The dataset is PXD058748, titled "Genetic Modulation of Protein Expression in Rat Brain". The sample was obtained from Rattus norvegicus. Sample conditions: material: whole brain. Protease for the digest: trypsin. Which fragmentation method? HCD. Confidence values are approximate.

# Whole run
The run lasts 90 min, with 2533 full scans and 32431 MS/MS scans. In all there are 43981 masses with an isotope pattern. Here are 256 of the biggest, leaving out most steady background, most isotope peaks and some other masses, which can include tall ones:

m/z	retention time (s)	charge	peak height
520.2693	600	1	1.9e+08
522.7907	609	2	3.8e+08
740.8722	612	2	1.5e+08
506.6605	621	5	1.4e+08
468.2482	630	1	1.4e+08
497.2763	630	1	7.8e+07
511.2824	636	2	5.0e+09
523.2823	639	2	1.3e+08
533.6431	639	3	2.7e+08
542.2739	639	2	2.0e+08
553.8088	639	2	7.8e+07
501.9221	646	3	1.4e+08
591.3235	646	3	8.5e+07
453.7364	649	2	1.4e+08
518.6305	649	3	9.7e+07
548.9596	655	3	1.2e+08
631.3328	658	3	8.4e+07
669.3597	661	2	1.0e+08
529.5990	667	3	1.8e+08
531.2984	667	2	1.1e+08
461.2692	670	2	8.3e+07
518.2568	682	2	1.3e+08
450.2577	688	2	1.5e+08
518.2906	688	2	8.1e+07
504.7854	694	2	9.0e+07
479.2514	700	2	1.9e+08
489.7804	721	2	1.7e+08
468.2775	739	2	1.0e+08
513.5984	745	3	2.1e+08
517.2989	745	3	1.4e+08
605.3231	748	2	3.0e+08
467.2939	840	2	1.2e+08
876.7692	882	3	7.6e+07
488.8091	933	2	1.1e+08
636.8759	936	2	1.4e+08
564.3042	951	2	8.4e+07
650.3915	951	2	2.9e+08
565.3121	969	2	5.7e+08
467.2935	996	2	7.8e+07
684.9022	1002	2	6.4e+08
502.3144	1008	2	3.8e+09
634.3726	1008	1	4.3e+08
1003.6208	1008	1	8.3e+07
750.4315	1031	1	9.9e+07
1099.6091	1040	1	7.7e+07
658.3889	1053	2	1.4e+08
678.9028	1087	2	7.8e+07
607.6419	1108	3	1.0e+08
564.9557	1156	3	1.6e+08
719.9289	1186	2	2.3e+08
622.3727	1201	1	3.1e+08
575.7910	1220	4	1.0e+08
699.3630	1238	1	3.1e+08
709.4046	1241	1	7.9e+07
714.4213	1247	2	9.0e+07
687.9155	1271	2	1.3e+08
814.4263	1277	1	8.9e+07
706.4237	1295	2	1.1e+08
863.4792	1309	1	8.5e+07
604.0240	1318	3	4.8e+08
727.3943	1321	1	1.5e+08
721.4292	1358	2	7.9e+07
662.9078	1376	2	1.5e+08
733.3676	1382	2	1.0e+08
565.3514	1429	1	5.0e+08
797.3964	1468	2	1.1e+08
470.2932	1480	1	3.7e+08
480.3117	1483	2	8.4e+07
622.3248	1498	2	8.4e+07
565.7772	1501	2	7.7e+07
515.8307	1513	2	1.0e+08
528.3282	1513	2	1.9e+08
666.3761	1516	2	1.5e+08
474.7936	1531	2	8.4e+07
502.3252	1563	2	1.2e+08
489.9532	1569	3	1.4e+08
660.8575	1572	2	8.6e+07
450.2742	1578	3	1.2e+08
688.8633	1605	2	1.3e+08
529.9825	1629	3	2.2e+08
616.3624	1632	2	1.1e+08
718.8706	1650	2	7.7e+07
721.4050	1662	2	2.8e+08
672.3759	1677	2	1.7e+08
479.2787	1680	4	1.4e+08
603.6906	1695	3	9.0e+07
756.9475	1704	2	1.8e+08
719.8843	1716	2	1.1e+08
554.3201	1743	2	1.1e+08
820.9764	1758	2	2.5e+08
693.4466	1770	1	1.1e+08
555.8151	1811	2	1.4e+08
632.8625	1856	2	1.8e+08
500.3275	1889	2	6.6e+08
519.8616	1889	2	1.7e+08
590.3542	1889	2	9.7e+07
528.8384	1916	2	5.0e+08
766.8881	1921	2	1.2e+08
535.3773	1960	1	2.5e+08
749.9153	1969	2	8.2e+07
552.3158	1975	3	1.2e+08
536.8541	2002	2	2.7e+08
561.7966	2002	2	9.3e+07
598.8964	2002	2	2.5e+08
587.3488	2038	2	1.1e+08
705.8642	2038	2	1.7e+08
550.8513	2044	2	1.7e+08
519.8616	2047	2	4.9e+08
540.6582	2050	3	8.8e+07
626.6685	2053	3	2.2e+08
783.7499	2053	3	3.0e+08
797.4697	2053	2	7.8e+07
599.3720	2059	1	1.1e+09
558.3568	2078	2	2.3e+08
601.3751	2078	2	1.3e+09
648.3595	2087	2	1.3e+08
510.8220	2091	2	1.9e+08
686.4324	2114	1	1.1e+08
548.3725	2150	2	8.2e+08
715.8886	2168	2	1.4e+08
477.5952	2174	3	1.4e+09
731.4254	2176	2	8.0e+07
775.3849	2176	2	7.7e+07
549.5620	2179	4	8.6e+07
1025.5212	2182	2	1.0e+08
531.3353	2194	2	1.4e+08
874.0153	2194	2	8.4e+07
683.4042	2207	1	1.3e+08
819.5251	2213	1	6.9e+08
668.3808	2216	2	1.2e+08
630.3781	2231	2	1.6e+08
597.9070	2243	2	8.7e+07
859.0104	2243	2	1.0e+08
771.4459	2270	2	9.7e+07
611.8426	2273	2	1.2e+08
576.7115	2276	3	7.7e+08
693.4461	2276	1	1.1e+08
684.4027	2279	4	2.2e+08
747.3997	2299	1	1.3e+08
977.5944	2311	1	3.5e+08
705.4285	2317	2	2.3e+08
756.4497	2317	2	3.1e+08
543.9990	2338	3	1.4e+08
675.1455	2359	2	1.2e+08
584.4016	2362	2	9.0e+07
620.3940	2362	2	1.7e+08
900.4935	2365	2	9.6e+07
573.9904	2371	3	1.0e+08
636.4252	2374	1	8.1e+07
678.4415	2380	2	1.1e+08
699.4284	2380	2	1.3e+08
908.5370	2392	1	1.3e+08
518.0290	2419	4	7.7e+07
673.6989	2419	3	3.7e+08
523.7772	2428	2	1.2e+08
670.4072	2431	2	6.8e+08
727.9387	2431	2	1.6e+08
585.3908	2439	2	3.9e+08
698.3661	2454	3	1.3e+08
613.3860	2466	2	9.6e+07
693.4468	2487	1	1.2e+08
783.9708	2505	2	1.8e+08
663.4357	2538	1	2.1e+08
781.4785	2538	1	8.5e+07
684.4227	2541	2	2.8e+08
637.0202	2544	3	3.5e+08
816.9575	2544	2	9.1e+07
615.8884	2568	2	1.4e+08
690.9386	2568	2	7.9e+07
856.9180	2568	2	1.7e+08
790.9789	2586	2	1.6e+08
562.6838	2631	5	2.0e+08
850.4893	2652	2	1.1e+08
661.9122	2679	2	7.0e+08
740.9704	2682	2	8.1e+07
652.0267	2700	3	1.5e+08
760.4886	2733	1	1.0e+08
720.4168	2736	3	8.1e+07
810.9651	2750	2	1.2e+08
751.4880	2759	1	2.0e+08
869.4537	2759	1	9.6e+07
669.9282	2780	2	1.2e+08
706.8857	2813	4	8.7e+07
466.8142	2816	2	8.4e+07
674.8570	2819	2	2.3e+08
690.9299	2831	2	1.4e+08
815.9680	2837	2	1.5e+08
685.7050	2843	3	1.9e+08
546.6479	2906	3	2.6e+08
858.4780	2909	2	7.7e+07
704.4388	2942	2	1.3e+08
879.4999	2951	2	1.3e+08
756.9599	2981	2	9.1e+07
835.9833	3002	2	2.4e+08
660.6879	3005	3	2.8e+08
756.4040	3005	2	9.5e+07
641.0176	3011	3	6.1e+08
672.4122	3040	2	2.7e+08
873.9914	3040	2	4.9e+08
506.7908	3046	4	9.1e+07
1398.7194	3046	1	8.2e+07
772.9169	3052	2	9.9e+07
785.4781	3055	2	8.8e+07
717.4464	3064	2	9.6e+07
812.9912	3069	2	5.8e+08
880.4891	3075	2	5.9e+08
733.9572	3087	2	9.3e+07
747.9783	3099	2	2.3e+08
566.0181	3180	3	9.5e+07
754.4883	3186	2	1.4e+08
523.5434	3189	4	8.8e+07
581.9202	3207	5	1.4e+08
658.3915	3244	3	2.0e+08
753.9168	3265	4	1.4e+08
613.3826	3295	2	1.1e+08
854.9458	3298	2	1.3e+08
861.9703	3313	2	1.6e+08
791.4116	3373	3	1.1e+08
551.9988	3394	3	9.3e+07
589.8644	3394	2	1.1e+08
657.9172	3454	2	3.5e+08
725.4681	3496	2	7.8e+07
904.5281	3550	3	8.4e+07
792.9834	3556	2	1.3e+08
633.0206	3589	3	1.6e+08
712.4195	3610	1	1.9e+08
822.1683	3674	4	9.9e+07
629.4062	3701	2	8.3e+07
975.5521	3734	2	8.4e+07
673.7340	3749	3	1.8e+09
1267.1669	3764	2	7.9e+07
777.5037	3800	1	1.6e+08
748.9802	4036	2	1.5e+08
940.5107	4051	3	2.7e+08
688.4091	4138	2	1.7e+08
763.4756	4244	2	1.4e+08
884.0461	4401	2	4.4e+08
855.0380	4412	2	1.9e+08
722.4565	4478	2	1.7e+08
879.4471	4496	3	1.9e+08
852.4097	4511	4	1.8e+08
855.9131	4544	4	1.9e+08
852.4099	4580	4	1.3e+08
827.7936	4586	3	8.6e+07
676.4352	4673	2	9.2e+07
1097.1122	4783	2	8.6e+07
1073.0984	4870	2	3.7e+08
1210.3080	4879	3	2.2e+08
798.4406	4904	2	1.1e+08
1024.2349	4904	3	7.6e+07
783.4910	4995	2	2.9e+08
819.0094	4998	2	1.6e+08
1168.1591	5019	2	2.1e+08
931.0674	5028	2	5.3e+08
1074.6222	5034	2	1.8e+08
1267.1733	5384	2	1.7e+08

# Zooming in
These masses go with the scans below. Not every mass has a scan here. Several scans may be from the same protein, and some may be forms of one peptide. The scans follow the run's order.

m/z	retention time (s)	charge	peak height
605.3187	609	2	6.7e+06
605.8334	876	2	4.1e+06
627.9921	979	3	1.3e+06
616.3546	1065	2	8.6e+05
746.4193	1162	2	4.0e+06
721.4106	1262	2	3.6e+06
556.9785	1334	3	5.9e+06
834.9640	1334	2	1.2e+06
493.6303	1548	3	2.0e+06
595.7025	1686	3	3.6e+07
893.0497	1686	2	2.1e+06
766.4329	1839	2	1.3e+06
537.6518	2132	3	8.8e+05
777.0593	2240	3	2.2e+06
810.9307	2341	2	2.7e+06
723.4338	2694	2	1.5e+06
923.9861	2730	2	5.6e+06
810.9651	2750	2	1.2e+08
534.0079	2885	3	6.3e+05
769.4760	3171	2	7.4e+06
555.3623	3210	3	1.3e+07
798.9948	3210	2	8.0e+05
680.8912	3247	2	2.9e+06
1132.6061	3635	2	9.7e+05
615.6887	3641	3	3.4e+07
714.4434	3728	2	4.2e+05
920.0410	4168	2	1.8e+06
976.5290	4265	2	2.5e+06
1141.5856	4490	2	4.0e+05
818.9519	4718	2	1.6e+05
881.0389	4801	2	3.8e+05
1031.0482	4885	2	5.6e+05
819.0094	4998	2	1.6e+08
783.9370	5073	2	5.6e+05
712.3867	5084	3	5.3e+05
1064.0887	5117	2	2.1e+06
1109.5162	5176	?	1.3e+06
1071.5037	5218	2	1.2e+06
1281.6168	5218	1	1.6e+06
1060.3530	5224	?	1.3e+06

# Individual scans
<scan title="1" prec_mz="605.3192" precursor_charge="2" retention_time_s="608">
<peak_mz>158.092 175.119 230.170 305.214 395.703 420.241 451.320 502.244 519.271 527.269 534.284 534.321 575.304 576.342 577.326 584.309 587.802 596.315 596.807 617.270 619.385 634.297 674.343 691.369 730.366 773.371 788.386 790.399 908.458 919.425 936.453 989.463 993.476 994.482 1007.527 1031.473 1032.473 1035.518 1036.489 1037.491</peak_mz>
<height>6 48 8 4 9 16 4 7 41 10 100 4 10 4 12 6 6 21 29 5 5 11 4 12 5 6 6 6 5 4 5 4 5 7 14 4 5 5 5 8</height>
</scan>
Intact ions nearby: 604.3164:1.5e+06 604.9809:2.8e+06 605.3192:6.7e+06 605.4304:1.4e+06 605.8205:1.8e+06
Proposed sequence: (tmtpro)-DRDNMVR (0.99)
Fragment annotation:
158.092  y1-NH3
175.119  y1
305.214  tag ion
395.703  y6++
420.241  b1
502.244  y4-NH3
519.271  y4
576.342  b2
596.315  p-H2O++
596.807  p-NH3++
617.270  y5-NH3
634.297  y5
674.343  b3-NH3
691.369  b3
773.371  y6-NH3
788.386  b4-NH3
790.399  y6
908.458  a5
919.425  b5-NH3
936.453  b5
1007.527  a6
1035.518  b6

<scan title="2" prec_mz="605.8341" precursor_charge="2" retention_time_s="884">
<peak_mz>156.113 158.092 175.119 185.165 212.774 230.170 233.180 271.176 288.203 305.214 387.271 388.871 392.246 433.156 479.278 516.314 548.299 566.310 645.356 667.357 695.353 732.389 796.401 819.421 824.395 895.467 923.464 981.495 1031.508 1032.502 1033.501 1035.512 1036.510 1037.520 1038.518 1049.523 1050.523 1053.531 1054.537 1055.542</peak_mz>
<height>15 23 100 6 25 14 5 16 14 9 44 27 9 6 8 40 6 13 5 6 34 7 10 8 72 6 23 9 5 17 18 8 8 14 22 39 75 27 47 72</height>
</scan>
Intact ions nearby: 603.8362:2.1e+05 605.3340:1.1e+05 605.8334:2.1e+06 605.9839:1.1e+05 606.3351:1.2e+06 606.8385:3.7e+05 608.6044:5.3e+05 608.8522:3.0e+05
Proposed sequence: (tmtpro)-SSSEEVLR (0.99)
Fragment annotation:
158.092  y1-NH3
175.119  y1
271.176  y2-NH3
288.203  y2
305.214  tag ion
387.271  y3
392.246  b1
433.156  internal-SSEE
479.278  b2
516.314  y4
548.299  b3-H2O
566.310  b3
645.356  y5
667.357  a4
695.353  b4
732.389  y6
796.401  a5
819.421  y7
824.395  b5
895.467  a6
923.464  b6

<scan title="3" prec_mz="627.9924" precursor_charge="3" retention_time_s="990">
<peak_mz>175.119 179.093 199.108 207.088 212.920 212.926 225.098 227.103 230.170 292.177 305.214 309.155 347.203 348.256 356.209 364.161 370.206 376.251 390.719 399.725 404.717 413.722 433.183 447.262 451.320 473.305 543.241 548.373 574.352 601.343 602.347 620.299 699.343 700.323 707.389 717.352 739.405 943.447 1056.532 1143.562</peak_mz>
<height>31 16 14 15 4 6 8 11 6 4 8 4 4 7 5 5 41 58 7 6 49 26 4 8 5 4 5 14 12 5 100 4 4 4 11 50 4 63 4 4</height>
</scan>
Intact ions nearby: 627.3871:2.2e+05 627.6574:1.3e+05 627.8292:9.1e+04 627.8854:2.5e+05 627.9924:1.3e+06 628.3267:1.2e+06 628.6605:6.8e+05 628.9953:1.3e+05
Proposed sequence: (tmtpro)-APEHSIPEPTQTDR (0.99)
Fragment annotation:
175.119  y1
199.108  internal-PT
207.088  internal-HS-H2O
225.098  internal-HS
227.103  internal-PE
305.214  tag ion
348.256  a1
364.161  internal-PEH
370.206  b4++
376.251  b1
404.717  b5-H2O++
413.722  b5++
473.305  b2
543.241  internal-PTQTD
574.352  a3
602.347  b3
620.299  y5
699.343  y6-H2O
700.323  y6-NH3
717.352  y6
739.405  b4
943.447  y8
1056.532  y9
1143.562  y10

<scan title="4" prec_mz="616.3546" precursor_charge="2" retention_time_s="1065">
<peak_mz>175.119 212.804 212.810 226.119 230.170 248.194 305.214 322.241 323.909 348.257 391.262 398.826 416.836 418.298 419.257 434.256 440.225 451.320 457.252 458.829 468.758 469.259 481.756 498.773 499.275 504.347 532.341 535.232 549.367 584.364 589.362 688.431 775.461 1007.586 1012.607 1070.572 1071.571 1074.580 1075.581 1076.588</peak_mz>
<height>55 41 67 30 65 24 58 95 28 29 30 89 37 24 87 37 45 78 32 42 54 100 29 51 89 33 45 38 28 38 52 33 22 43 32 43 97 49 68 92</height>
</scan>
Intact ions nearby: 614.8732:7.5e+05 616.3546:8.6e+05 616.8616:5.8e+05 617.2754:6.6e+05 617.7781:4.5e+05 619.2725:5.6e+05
Proposed sequence: (tmtpro)-NLGVSPQGR (0.99)
Fragment annotation:
175.119  y1
305.214  tag ion
391.262  a1
419.257  b1
440.225  y4-NH3
457.252  y4
504.347  a2
532.341  b2
589.362  b3
688.431  b4
775.461  b5

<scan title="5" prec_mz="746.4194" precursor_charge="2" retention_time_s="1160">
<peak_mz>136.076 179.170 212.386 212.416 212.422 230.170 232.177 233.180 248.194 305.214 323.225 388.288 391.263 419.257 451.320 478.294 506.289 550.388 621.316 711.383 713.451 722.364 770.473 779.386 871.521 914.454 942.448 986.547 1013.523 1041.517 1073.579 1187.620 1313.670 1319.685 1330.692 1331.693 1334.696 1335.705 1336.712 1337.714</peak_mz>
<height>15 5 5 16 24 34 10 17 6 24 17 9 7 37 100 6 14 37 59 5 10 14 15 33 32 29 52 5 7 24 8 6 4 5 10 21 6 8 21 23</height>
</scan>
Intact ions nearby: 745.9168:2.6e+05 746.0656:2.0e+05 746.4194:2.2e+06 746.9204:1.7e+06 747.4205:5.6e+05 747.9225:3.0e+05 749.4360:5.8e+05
Proposed sequence: (tmtpro)-NSDTGYVK(tmtpro) (0.99)
Fragment annotation:
136.076  imm. Y
305.214  tag ion
391.263  a1
419.257  b1
451.320  y1
478.294  a2
506.289  b2
550.388  y2
621.316  b3
713.451  y3
722.364  b4
770.473  y4
779.386  b5
871.521  y5
914.454  a6
942.448  b6
986.547  y6
1013.523  a7
1041.517  b7
1073.579  y7

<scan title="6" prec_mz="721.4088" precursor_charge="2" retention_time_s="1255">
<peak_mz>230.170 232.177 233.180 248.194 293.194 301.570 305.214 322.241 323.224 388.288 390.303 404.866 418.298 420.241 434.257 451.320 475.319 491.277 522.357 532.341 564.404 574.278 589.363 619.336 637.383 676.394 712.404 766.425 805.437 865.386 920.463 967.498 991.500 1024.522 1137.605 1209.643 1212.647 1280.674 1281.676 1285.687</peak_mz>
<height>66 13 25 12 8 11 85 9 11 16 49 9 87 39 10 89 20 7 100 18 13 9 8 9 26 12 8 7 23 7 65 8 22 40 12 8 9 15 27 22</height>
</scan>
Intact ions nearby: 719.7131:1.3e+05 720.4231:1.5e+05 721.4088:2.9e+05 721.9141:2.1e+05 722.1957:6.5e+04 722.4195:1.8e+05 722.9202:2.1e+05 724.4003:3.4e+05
Proposed sequence: (tmtpro)-LGGGSEDAK(tmtpro) (0.99)
Fragment annotation:
305.214  tag ion
390.303  a1
418.298  b1
451.320  y1
475.319  b2
522.357  y2
532.341  b3
589.363  b4
637.383  y3
676.394  b5
712.404  p-H2O++
766.425  y4
805.437  b6
920.463  b7
967.498  y7
991.500  b8
1024.522  y8

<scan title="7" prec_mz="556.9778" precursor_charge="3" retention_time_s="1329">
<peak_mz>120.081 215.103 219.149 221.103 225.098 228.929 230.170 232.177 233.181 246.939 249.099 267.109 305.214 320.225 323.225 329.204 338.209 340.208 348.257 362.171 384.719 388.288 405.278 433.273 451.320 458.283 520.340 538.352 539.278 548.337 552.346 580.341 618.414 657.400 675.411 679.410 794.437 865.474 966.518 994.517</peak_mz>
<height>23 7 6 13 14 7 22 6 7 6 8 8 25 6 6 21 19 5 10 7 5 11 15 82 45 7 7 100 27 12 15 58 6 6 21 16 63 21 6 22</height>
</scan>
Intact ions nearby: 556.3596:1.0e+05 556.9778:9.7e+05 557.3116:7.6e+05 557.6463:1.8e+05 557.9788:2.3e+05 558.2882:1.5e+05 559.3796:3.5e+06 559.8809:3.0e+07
Proposed sequence: (tmtpro)-QFVDAEHSK(tmtpro) (0.99)
Fragment annotation:
120.081  imm. F
215.103  internal-VD
225.098  internal-HS
249.099  internal-EH-H2O
267.109  internal-EH
305.214  tag ion
329.204  y3-H2O++
338.209  y3++
362.171  internal-FVD
405.278  a1
433.273  b1
451.320  y1
520.340  y2-H2O
538.352  y2
552.346  a2
580.341  b2
657.400  y3-H2O
675.411  y3
679.410  b3
794.437  b4
865.474  b5
966.518  a6
994.517  b6

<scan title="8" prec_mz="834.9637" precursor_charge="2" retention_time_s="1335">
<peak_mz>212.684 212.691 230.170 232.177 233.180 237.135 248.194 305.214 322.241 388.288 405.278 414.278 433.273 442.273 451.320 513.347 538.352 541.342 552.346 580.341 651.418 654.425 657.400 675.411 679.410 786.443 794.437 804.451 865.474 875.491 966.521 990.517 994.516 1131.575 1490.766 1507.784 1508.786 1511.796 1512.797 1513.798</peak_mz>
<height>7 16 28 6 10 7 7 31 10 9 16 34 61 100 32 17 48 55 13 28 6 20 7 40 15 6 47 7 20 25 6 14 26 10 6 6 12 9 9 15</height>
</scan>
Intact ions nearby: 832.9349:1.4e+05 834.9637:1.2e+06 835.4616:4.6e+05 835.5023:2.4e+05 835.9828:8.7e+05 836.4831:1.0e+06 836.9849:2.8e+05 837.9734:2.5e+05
Same neutral mass as scan 7, at another charge and at about the same time. The peaks in common include that scan's b2, b3, b4, b5, b6, y1, y2 and y3.
Proposed sequence: (tmtpro)-QFVDAEHSK(tmtpro) (0.99)
Fragment annotation:
305.214  tag ion
405.278  a1
433.273  b1
451.320  y1
538.352  y2
552.346  a2
580.341  b2
651.418  a3
657.400  y3-H2O
675.411  y3
679.410  b3
786.443  y4-H2O
794.437  b4
804.451  y4
865.474  b5
875.491  y5
966.521  a6
990.517  y6
994.516  b6
1131.575  b7

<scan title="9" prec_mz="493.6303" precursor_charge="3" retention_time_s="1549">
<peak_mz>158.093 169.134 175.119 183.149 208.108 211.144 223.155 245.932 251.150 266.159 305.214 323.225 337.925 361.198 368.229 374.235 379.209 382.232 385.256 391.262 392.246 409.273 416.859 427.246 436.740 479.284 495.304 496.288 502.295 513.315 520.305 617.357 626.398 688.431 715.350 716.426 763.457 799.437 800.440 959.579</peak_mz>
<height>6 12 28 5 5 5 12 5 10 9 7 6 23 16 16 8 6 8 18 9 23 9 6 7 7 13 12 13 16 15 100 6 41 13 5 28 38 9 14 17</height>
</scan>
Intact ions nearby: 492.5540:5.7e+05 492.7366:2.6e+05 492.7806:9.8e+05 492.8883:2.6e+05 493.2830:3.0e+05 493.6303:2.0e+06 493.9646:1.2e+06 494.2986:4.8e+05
Proposed sequence: (tmtpro)-SQPVHIQPLR (0.99)
Fragment annotation:
158.093  y1-NH3
175.119  y1
183.149  internal-PL-CO
211.144  internal-PL
223.155  internal-HI-CO
251.150  internal-HI
305.214  tag ion
368.229  y3-NH3
379.209  internal-HIQ
382.232  y6++
385.256  y3
392.246  b1
427.246  b5++
495.304  y4-H2O
496.288  y4-NH3
502.295  b2-H2O
513.315  y4
520.305  b2
617.357  b3
626.398  y5
688.431  a4
716.426  b4
763.457  y6
959.579  y8

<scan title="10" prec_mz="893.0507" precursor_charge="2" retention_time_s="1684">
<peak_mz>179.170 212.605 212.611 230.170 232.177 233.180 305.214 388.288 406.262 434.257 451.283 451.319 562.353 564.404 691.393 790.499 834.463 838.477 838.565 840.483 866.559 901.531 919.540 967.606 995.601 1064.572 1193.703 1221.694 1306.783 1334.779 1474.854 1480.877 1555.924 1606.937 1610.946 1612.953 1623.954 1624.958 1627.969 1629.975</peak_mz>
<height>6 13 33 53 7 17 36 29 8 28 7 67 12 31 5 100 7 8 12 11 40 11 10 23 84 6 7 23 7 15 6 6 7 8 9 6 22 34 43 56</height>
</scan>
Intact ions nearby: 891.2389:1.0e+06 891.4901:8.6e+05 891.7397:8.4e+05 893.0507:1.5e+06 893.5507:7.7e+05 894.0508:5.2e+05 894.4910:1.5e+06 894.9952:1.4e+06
Proposed sequence: (tmtpro)-EK(tmtpro)EPELK(tmtpro) (0.95)
Fragment annotation:
305.214  tag ion
406.262  a1
434.257  b1
451.319  y1
562.353  internal-K(tmtpro)E
564.404  y2
790.499  y4
838.565  a2
866.559  b2
901.531  y5-H2O
919.540  y5
967.606  a3
995.601  b3
1193.703  a5
1221.694  b5
1306.783  a6
1334.779  b6

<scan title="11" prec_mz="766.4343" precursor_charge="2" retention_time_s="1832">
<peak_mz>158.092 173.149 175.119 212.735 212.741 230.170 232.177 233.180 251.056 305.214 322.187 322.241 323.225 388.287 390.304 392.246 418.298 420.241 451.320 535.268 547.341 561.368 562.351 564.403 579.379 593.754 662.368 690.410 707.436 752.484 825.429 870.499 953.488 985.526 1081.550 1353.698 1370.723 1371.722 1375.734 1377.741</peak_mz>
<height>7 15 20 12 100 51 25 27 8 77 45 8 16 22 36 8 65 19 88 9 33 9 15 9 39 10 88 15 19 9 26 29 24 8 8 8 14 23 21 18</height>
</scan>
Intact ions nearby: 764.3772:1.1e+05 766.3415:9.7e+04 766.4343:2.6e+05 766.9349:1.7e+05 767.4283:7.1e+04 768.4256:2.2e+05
Proposed sequence: (tmtpro)-LEDYQQK(tmtpro) (0.99)
Fragment annotation:
305.214  tag ion
390.304  a1
418.298  b1
451.320  y1
547.341  b2
561.368  y2-H2O
562.351  y2-NH3
579.379  y2
662.368  b3
690.410  y3-NH3
707.436  y3
825.429  b4
870.499  y4
953.488  b5
985.526  y5
1081.550  b6

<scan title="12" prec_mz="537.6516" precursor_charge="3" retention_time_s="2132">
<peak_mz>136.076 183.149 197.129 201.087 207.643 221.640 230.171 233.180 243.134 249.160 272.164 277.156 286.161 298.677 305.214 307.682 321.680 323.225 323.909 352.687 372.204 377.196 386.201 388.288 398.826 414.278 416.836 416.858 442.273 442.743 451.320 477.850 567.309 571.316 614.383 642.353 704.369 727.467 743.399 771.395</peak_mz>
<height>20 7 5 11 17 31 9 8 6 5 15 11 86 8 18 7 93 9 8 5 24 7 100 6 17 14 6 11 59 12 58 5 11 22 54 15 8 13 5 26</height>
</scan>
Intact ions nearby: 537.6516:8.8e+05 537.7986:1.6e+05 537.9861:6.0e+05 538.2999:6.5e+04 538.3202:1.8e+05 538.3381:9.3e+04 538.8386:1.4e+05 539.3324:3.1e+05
Proposed sequence: (tmtpro)-HEAELLYK(tmtpro) (0.99)
Fragment annotation:
136.076  imm. Y
201.087  internal-EA
221.640  b1++
243.134  internal-EL
277.156  b2-H2O++
286.161  b2++
305.214  tag ion
321.680  b3++
377.196  b4-H2O++
386.201  b4++
414.278  a1
442.273  b1
442.743  b5++
451.320  y1
571.316  b2
614.383  y2
642.353  b3
727.467  y3
743.399  a4
771.395  b4

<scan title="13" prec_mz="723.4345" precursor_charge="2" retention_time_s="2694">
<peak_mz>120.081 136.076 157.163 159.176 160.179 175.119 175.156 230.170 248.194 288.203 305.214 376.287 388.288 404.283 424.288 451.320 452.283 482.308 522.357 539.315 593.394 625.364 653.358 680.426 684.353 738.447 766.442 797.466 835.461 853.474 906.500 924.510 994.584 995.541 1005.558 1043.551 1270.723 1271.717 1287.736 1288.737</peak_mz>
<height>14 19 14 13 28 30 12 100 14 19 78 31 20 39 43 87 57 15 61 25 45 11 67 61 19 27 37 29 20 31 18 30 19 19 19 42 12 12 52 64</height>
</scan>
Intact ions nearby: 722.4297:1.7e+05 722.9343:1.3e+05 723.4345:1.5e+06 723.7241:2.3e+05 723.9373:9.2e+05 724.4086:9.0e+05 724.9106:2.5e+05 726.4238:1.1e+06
Proposed sequence: (tmtpro)-FSNISAAK(tmtpro) (0.99)
Fragment annotation:
120.081  imm. F
305.214  tag ion
424.288  a1
451.320  y1
452.283  b1
522.357  y2
539.315  b2
593.394  y3
625.364  a3
653.358  b3
680.426  y4
738.447  a4
766.442  b4
835.461  b5-H2O
853.474  b5
906.500  b6-H2O
924.510  b6
994.584  y7
995.541  b7

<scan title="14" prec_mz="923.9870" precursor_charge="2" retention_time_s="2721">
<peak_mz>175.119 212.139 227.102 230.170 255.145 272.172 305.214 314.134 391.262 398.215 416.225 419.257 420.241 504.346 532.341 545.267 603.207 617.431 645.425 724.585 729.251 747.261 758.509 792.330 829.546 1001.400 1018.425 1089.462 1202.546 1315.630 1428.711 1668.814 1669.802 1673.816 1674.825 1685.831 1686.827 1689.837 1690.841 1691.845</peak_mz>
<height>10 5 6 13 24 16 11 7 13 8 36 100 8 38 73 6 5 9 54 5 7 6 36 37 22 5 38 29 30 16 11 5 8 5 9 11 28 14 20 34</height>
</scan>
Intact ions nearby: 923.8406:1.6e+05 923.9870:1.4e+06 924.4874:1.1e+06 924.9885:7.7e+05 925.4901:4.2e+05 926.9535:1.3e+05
Proposed sequence: (tmtpro)-NIILAPESC(cam)EGSPR (0.99)
Fragment annotation:
175.119  y1
227.102  internal-PE
255.145  y2-NH3
272.172  y2
305.214  tag ion
314.134  internal-PES
391.262  a1
398.215  y4-H2O
416.225  y4
419.257  b1
504.346  a2
532.341  b2
545.267  y5
603.207  internal-PESC(cam)E
617.431  a3
645.425  b3
758.509  b4
792.330  y7
829.546  b5
1001.400  y9-NH3
1018.425  y9
1089.462  y10
1202.546  y11
1315.630  y12
1428.711  y13

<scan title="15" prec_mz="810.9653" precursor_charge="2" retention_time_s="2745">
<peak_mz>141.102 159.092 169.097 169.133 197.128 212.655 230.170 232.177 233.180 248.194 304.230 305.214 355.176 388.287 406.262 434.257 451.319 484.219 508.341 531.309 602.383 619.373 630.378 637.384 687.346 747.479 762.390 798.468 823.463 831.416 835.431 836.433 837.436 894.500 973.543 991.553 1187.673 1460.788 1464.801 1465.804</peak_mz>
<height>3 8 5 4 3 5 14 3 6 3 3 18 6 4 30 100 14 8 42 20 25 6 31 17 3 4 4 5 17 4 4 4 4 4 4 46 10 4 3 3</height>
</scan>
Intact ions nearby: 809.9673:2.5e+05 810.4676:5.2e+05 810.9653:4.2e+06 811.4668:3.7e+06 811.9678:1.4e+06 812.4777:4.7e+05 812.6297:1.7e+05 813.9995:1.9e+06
Proposed sequence: (tmtpro)-EPVPAWEGK(tmtpro) (0.99)
Fragment annotation:
141.102  internal-PA-CO
159.092  imm. W
169.097  internal-PA
169.133  internal-PV-CO
197.128  internal-PV
305.214  tag ion
355.176  internal-PAW
406.262  a1
434.257  b1
451.319  y1
484.219  internal-PAWE
508.341  y2
531.309  b2
602.383  a3
619.373  y3-H2O
630.378  b3
637.384  y3
798.468  b5
823.463  y4
894.500  y5
973.543  y6-H2O
991.553  y6
1187.673  y8

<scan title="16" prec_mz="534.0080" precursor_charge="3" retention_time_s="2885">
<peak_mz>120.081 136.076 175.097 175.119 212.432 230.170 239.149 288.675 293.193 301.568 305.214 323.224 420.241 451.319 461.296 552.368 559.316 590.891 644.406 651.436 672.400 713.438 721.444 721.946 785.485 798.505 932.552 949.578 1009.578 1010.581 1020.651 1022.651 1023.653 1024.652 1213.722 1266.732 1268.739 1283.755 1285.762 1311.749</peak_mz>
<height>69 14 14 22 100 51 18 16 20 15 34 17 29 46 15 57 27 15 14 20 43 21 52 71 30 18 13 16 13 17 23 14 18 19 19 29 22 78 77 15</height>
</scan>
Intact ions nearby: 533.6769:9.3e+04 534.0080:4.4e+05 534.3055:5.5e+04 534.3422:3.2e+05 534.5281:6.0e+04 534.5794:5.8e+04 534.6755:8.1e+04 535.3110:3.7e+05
Proposed sequence: (tmtpro)-DRIIFVTK(tmtpro) (0.99)
Fragment annotation:
120.081  imm. F
288.675  b2++
305.214  tag ion
420.241  b1
451.319  y1
552.368  y2
559.316  b2-NH3
590.891  y7++
651.436  y3
672.400  b3-NH3
785.485  b4-NH3
798.505  y4
932.552  b5-NH3
949.578  b5

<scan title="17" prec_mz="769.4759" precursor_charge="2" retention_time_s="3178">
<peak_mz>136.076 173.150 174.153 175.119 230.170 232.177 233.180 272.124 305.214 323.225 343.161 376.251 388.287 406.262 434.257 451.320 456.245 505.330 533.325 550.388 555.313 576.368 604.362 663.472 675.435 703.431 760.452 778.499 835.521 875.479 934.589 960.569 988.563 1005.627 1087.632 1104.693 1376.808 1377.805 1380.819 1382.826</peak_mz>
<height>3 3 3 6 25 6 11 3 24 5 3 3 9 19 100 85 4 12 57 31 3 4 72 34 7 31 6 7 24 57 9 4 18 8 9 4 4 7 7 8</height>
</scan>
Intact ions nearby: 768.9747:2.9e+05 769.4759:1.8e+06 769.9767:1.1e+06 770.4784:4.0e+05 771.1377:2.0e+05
Proposed sequence: (tmtpro)-EVAVGDIVK(tmtpro) (0.99)
Fragment annotation:
272.124  internal-VGD
305.214  tag ion
343.161  internal-AVGD
406.262  a1
434.257  b1
451.320  y1
505.330  a2
533.325  b2
550.388  y2
576.368  a3
604.362  b3
663.472  y3
675.435  a4
703.431  b4
760.452  b5
778.499  y4
835.521  y5
875.479  b6
934.589  y6
960.569  a7
988.563  b7
1005.627  y7
1087.632  b8
1104.693  y8

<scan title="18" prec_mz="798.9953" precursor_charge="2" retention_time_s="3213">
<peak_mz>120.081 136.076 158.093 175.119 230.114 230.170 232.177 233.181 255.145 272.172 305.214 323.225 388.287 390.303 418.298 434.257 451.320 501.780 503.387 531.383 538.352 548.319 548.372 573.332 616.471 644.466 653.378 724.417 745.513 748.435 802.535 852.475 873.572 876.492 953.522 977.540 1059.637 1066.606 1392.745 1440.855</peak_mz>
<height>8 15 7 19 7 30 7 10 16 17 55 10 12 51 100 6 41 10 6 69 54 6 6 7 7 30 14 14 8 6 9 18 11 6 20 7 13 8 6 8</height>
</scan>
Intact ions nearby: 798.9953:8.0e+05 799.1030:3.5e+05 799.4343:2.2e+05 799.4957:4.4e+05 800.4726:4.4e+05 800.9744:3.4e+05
Proposed sequence: (tmtpro)-ILITGAADSK(tmtpro) (0.99)
Fragment annotation:
230.114  internal-TGA
305.214  tag ion
390.303  a1
418.298  b1
451.320  y1
503.387  a2
531.383  b2
538.352  y2
616.471  a3
644.466  b3
653.378  y3
724.417  y4
745.513  b4
802.535  b5
852.475  y6
873.572  b6
953.522  y7
1059.637  b8
1066.606  y8

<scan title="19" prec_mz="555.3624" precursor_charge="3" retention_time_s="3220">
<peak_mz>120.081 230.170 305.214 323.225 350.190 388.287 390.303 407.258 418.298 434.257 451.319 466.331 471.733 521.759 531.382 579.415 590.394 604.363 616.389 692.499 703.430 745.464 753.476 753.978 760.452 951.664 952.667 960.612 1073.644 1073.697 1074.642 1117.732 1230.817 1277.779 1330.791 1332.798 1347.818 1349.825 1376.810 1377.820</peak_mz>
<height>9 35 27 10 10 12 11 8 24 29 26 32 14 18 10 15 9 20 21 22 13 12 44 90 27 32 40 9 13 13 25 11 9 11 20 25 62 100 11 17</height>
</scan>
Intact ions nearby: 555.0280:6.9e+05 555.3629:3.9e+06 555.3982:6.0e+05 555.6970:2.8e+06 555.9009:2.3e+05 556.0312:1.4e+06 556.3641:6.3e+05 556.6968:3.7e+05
Proposed sequence: (tmtpro)-ELGVGLALRK(tmtpro) (0.99)
Fragment annotation:
305.214  tag ion
434.257  b1
451.319  y1
590.394  y2-NH3
604.363  b3
703.430  b4
760.452  b5
1117.732  y8
1230.817  y9

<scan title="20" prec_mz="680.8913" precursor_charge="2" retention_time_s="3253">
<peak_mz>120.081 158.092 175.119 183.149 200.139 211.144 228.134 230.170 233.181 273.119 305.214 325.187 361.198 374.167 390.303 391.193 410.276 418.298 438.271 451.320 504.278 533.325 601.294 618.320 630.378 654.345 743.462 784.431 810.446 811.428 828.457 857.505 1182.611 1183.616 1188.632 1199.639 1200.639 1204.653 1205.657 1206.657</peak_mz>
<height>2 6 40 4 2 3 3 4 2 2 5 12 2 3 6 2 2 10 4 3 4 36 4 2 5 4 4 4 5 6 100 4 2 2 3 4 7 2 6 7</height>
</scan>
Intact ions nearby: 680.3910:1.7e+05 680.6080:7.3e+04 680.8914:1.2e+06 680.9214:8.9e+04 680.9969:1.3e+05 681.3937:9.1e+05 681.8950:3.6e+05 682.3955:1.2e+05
Proposed sequence: (tmtpro)-LDPINLTDR (0.99)
Fragment annotation:
158.092  y1-NH3
175.119  y1
183.149  internal-PI-CO
200.139  internal-IN-CO
211.144  internal-PI
228.134  internal-IN
273.119  y2-NH3
305.214  tag ion
325.187  internal-PIN
374.167  y3-NH3
390.303  a1
391.193  y3
418.298  b1
438.271  internal-PINL
504.278  y4
533.325  b2
601.294  y5-NH3
618.320  y5
630.378  b3
654.345  internal-PINLTD
743.462  b4
810.446  y7-H2O
811.428  y7-NH3
828.457  y7
857.505  b5

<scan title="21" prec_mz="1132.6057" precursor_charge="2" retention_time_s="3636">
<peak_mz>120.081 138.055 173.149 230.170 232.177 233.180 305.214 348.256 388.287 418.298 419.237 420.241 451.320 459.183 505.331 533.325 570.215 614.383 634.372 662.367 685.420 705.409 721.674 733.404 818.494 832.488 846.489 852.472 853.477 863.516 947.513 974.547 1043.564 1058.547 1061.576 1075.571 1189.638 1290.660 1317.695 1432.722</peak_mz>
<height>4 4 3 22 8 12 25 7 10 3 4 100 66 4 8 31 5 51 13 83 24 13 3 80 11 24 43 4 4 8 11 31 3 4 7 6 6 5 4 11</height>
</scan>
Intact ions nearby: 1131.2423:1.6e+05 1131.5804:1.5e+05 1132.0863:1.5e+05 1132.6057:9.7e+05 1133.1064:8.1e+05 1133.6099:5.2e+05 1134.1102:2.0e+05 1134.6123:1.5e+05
Proposed sequence: (tmtpro)-DLEALQSQQDFAYK(tmtpro) (0.99)
Fragment annotation:
120.081  imm. F
305.214  tag ion
420.241  b1
451.320  y1
459.183  internal-SQQD
505.331  a2
533.325  b2
614.383  y2
634.372  a3
662.367  b3
685.420  y3
705.409  a4
733.404  b4
818.494  a5
832.488  y4
846.489  b5
947.513  y5
974.547  b6
1043.564  b7-H2O
1058.547  y6-NH3
1061.576  b7
1075.571  y6
1189.638  b8
1290.660  y8
1317.695  b9
1432.722  b10

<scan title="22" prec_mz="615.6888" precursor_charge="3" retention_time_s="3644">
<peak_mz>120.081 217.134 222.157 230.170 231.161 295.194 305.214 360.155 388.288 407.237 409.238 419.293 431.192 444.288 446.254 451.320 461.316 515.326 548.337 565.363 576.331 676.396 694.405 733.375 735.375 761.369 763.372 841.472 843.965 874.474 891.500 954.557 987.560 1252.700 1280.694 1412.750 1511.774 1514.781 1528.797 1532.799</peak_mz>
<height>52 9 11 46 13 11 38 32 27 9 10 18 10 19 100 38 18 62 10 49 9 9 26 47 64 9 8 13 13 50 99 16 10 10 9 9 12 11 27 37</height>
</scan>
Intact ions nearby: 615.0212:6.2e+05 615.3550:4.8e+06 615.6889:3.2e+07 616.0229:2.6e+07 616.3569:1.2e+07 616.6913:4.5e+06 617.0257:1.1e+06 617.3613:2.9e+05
Proposed sequence: (tmtpro)-RAPFDLFENK(tmtpro) (0.99)
Fragment annotation:
120.081  imm. F
231.161  b1++
305.214  tag ion
360.155  internal-PFD
431.192  internal-APFD
446.254  b5++
451.320  y1
461.316  b1
515.326  b2-NH3
548.337  y2-NH3
565.363  y2
576.331  b7++
676.396  y3-H2O
694.405  y3
841.472  y4
874.474  b5-NH3
891.500  b5
954.557  y5
987.560  b6-NH3
1252.700  a8
1280.694  b8

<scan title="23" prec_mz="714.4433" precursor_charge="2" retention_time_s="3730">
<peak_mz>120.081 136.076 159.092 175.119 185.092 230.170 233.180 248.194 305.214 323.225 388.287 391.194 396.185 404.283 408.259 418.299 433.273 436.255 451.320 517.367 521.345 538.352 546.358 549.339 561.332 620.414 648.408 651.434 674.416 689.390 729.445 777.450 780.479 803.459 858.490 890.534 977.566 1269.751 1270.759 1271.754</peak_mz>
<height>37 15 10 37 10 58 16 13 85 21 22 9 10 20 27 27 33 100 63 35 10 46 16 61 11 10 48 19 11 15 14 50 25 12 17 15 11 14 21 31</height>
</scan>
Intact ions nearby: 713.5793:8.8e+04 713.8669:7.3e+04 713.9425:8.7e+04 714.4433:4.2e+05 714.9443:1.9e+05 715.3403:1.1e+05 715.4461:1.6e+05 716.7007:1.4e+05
Proposed sequence: (tmtpro)-MLVELSK(tmtpro) (0.65) or (tmtpro)-LMVELSK(tmtpro) (0.25)
Different peptides fit this precursor.
Fragment annotation (first sequence):
305.214  tag ion
408.259  a1
436.255  b1
451.320  y1
521.345  a2
538.352  y2
549.339  b2
620.414  a3
648.408  b3
651.434  y3
777.450  b4
780.479  y4
890.534  b5
977.566  b6

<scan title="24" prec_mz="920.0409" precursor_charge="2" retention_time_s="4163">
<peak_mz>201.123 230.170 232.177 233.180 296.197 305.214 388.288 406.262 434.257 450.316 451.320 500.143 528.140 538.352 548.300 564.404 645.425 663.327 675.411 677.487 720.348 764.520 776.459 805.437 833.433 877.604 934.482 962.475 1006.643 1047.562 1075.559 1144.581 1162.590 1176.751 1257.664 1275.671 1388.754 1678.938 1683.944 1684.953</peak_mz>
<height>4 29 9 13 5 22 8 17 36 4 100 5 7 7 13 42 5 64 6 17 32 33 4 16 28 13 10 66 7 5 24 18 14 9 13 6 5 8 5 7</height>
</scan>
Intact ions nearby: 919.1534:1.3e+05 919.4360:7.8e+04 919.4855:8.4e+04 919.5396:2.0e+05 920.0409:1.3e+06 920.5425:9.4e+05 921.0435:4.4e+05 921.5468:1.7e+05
Proposed sequence: (tmtpro)-ENDGLEISLIK(tmtpro) (0.99)
Fragment annotation:
201.123  internal-IS
305.214  tag ion
406.262  a1
434.257  b1
451.320  y1
548.300  b2
564.404  y2
663.327  b3
677.487  y3
720.348  b4
764.520  y4
805.437  a5
833.433  b5
877.604  y5
934.482  a6
962.475  b6
1006.643  y6
1047.562  a7
1075.559  b7
1144.581  b8-H2O
1162.590  b8
1176.751  y8
1257.664  b9-H2O
1275.671  b9
1388.754  b10

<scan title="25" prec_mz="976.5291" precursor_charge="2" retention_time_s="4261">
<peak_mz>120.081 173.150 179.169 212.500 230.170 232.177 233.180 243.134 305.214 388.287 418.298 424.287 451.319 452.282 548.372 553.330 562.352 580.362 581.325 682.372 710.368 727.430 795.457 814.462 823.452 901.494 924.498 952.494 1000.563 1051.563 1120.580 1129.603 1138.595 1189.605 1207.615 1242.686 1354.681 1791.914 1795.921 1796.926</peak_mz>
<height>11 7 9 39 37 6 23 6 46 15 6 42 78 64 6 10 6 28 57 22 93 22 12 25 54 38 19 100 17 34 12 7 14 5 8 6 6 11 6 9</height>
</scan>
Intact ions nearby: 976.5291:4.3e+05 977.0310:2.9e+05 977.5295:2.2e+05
Proposed sequence: (tmtpro)-FEELEVSSFEK(tmtpro) (0.99)
Fragment annotation:
120.081  imm. F
243.134  internal-EL
305.214  tag ion
424.287  a1
451.319  y1
452.282  b1
553.330  a2
562.352  y2-H2O
580.362  y2
581.325  b2
682.372  a3
710.368  b3
727.430  y3
795.457  a4
814.462  y4
823.452  b4
901.494  y5
924.498  a5
952.494  b5
1000.563  y6
1051.563  b6
1120.580  b7-H2O
1129.603  y7
1138.595  b7
1207.615  b8-H2O
1242.686  y8
1354.681  b9-H2O

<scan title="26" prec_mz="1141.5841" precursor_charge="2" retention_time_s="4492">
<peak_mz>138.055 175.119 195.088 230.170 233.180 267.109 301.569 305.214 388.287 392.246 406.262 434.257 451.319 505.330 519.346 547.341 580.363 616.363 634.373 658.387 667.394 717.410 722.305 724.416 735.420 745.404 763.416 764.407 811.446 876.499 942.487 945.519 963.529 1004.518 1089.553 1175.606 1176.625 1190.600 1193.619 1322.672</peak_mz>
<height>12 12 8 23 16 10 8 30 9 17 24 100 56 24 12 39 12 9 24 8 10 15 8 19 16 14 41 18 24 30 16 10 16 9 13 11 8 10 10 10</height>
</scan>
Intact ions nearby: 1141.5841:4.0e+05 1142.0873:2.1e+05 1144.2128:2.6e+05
Proposed sequence: (tmtpro)-EISELSETFMSGSEK(tmtpro) (0.99)
Fragment annotation:
305.214  tag ion
406.262  a1
434.257  b1
451.319  y1
519.346  a2
547.341  b2
580.363  y2
616.363  b3-H2O
634.373  b3
667.394  y3
724.416  y4
735.420  a4
745.404  b4-H2O
763.416  b4
811.446  y5
876.499  b5
942.487  y6
945.519  b6-H2O
963.529  b6
1089.553  y7
1175.606  b8-H2O
1190.600  y8
1193.619  b8
1322.672  b9-H2O

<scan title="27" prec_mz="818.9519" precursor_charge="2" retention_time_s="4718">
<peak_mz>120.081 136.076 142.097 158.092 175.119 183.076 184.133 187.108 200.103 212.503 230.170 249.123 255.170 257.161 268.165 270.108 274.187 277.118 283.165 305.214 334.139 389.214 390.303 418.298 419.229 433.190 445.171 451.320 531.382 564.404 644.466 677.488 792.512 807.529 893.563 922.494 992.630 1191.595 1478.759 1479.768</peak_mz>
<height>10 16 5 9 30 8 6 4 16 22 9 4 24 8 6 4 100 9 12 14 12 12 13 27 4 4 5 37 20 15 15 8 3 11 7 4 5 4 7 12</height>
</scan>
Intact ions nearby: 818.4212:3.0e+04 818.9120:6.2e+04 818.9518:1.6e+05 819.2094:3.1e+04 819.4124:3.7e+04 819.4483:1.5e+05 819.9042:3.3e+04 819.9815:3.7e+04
Proposed sequence: (tmtpro)-LLLYYYDDVR (0.99)
Fragment annotation:
136.076  imm. Y
158.092  y1-NH3
175.119  y1
257.161  y2-NH3
274.187  y2
305.214  tag ion
389.214  y3
390.303  a1
418.298  b1
531.382  b2
644.466  b3
807.529  b4

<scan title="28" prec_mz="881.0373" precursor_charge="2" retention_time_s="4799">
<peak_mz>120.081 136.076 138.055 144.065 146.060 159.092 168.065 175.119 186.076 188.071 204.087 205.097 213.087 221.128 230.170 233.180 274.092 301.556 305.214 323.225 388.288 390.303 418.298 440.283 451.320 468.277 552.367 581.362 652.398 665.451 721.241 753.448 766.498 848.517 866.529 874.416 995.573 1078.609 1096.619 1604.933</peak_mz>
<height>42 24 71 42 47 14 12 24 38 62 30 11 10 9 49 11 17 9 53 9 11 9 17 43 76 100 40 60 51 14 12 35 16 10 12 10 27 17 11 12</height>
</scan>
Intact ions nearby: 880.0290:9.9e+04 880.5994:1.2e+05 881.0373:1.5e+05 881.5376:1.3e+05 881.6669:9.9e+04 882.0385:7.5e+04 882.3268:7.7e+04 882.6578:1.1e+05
Proposed sequence: (tmtpro)-YLATLETLTK(tmtpro) (0.99)
Fragment annotation:
136.076  imm. Y
305.214  tag ion
440.283  a1
451.320  y1
468.277  b1
552.367  y2
581.362  b2
652.398  b3
665.451  y3
753.448  b4
766.498  y4
848.517  b5-H2O
866.529  b5
995.573  b6
1078.609  b7-H2O
1096.619  b7

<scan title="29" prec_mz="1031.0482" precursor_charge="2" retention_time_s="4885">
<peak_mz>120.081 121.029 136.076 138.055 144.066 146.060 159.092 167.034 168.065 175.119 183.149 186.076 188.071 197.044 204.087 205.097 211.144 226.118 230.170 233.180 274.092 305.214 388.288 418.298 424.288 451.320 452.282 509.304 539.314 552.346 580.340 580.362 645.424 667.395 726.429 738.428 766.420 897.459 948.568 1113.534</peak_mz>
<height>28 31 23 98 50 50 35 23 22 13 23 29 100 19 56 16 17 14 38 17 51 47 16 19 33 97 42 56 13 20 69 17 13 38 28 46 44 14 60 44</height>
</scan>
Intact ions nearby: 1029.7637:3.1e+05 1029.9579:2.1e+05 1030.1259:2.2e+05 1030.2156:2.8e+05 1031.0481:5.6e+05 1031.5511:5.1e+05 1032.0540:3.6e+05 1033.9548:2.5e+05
Proposed sequence: (tmtpro)-FGAWMTDPLASEK(tmtpro) (0.99)
Fragment annotation:
120.081  imm. F
159.092  imm. W
183.149  internal-PL-CO
211.144  internal-PL
305.214  tag ion
424.288  a1
451.320  y1
452.282  b1
509.304  b2
552.346  a3
580.340  b3
580.362  y2
667.395  y3
738.428  y4
766.420  b4
897.459  b5
948.568  y6
1113.534  b7

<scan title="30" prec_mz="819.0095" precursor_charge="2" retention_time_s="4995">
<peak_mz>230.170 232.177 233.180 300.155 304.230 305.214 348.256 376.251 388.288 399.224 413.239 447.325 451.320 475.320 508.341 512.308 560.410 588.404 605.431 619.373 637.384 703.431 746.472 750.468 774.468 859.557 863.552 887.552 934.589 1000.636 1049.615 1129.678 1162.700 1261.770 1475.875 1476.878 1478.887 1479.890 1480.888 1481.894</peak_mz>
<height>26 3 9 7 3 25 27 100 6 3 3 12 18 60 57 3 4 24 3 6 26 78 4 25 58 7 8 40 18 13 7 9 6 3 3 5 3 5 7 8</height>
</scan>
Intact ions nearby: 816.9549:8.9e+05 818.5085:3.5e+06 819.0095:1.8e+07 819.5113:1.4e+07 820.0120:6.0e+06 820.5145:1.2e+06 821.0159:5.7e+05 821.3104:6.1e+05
Proposed sequence: (tmtpro)-AVLDALLEGK(tmtpro) (0.99)
Fragment annotation:
300.155  internal-LDA
305.214  tag ion
348.256  a1
376.251  b1
399.224  internal-VLDA
413.239  internal-LDAL
447.325  a2
451.320  y1
475.320  b2
508.341  y2
560.410  a3
588.404  b3
619.373  y3-H2O
637.384  y3
703.431  b4
746.472  a5
750.468  y4
774.468  b5
859.557  a6
863.552  y5
887.552  b6
934.589  y6
1000.636  b7
1049.615  y7
1129.678  b8
1162.700  y8
1261.770  y9

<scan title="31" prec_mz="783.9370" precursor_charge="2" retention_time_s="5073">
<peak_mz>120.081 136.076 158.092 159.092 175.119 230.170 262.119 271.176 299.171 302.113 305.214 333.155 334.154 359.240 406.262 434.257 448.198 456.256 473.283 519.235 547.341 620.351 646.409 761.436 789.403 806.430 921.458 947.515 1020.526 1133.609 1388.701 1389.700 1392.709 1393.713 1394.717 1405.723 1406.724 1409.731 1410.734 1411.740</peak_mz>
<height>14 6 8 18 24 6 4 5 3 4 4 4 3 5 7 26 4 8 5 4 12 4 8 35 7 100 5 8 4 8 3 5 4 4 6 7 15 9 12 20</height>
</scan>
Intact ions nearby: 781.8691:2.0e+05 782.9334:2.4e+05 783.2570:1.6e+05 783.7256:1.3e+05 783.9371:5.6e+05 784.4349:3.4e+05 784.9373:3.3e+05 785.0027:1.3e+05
Proposed sequence: (tmtpro)-EIVDWFNALR (0.99)
Fragment annotation:
120.081  imm. F
158.092  y1-NH3
159.092  imm. W
175.119  y1
262.119  internal-FN
271.176  y2-NH3
299.171  internal-NAL
302.113  internal-DW
305.214  tag ion
333.155  internal-FNA
334.154  internal-WF
359.240  y3
406.262  a1
434.257  b1
448.198  internal-WFN
456.256  y4-NH3
473.283  y4
519.235  internal-WFNA
547.341  b2
620.351  y5
646.409  b3
761.436  b4
789.403  y6-NH3
806.430  y6
921.458  y7
947.515  b5
1020.526  y8
1133.609  y9

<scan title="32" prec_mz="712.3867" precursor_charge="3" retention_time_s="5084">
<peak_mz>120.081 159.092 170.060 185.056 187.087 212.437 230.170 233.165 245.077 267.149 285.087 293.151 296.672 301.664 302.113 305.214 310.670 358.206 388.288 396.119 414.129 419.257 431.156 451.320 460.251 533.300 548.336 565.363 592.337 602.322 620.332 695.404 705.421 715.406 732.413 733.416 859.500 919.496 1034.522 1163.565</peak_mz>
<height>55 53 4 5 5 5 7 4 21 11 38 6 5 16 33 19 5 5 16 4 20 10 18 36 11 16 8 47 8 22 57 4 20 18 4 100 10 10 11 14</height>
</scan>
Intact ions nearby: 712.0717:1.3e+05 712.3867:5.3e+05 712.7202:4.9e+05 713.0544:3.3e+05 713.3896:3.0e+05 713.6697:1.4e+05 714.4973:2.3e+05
Proposed sequence: (tmtpro)-NNSIWDELFFNK(tmtpro) (0.99)
Fragment annotation:
120.081  imm. F
159.092  imm. W
245.077  internal-DE
302.113  internal-WD
305.214  tag ion
419.257  b1
431.156  internal-WDE
451.320  y1
533.300  b2
548.336  y2-NH3
565.363  y2
592.337  a3
602.322  b3-H2O
620.332  b3
695.404  y3-NH3
705.421  a4
715.406  b4-H2O
733.416  b4
859.500  y4
919.496  b5
1034.522  b6
1163.565  b7

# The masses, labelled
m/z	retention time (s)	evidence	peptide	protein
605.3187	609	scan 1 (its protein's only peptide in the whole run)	(tmtpro)-DRDNMVR	Atp2b4 (rests on one peptide)
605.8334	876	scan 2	(tmtpro)-SSSEEVLR	Daam1
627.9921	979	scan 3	(tmtpro)-APEHSIPEPTQTDR	Map1a
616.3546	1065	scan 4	(tmtpro)-NLGVSPQGR	G4
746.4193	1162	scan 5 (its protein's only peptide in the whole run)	(tmtpro)-NSDTGYVK(tmtpro)	Appl2 (rests on one peptide)
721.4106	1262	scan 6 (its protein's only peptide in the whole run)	(tmtpro)-LGGGSEDAK(tmtpro)	Akt1 (rests on one peptide)
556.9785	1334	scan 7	(tmtpro)-QFVDAEHSK(tmtpro)	Fasn
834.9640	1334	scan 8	(tmtpro)-QFVDAEHSK(tmtpro)	Fasn
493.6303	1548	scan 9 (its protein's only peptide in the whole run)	(tmtpro)-SQPVHIQPLR	Grb10 (rests on one peptide)
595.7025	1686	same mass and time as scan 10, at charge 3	(tmtpro)-EK(tmtpro)EPELK(tmtpro)	Map1a
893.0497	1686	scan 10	(tmtpro)-EK(tmtpro)EPELK(tmtpro)	Map1a
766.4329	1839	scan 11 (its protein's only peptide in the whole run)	(tmtpro)-LEDYQQK(tmtpro)	Nup160 (rests on one peptide)
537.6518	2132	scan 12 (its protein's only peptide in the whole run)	(tmtpro)-HEAELLYK(tmtpro)	Ep400 (rests on one peptide)
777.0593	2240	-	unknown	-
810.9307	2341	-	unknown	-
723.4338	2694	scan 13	(tmtpro)-FSNISAAK(tmtpro)	Cct4
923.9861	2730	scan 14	(tmtpro)-NIILAPESC(cam)EGSPR	Llgl1
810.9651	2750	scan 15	(tmtpro)-EPVPAWEGK(tmtpro)	Map1a
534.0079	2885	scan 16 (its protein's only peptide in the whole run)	(tmtpro)-DRIIFVTK(tmtpro)	Chchd4 (rests on one peptide)
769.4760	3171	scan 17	(tmtpro)-EVAVGDIVK(tmtpro)	Atp8a2
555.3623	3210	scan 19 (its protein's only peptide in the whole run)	(tmtpro)-ELGVGLALRK(tmtpro)	Fabp5 (rests on one peptide)
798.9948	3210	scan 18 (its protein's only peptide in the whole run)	(tmtpro)-ILITGAADSK(tmtpro)	Wdtc1 (rests on one peptide)
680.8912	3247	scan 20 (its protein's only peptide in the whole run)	(tmtpro)-LDPINLTDR	Rtca (rests on one peptide)
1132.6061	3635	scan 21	(tmtpro)-DLEALQSQQDFAYK(tmtpro)	Gcc2
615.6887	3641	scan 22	(tmtpro)-RAPFDLFENK(tmtpro)	Hsp90ab1
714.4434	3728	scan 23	(tmtpro)-MLVELSK(tmtpro) (uncertain)	Cct4, if the peptide is right
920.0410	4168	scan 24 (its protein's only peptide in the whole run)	(tmtpro)-ENDGLEISLIK(tmtpro)	Nudcd1 (rests on one peptide)
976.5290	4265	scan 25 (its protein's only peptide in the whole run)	(tmtpro)-FEELEVSSFEK(tmtpro)	Kdsr (rests on one peptide)
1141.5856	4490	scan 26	(tmtpro)-EISELSETFMSGSEK(tmtpro)	Gcc2
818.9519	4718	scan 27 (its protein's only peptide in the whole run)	(tmtpro)-LLLYYYDDVR	Acsl1 (rests on one peptide)
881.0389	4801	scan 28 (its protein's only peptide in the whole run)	(tmtpro)-YLATLETLTK(tmtpro)	Jak1 (rests on one peptide)
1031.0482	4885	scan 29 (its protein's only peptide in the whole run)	(tmtpro)-FGAWMTDPLASEK(tmtpro)	Olfm3 (rests on one peptide)
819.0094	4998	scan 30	(tmtpro)-AVLDALLEGK(tmtpro)	Map1a (or a close relative)
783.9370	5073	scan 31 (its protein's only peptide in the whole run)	(tmtpro)-EIVDWFNALR	Adap2 (rests on one peptide)
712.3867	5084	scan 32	(tmtpro)-NNSIWDELFFNK(tmtpro)	Acsl6
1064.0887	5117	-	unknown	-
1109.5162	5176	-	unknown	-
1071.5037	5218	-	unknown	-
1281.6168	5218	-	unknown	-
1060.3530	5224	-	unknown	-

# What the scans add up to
- Scans 3, 10, 15 and 30: 4 peptides of Microtubule-associated protein 1A (Map1a, P34926). These scans cover residues 1325-1331, 1474-1487, 1634-1642 and 2706-2715 of its 2774 residues. 1 of the peptides could also come from a close relative.
- Scans 21 and 26: 2 peptides of GRIP and coiled-coil domain-containing protein 2 (Gcc2, D3ZZL9). These scans cover residues 431-445 and 698-711 of its 1679 residues.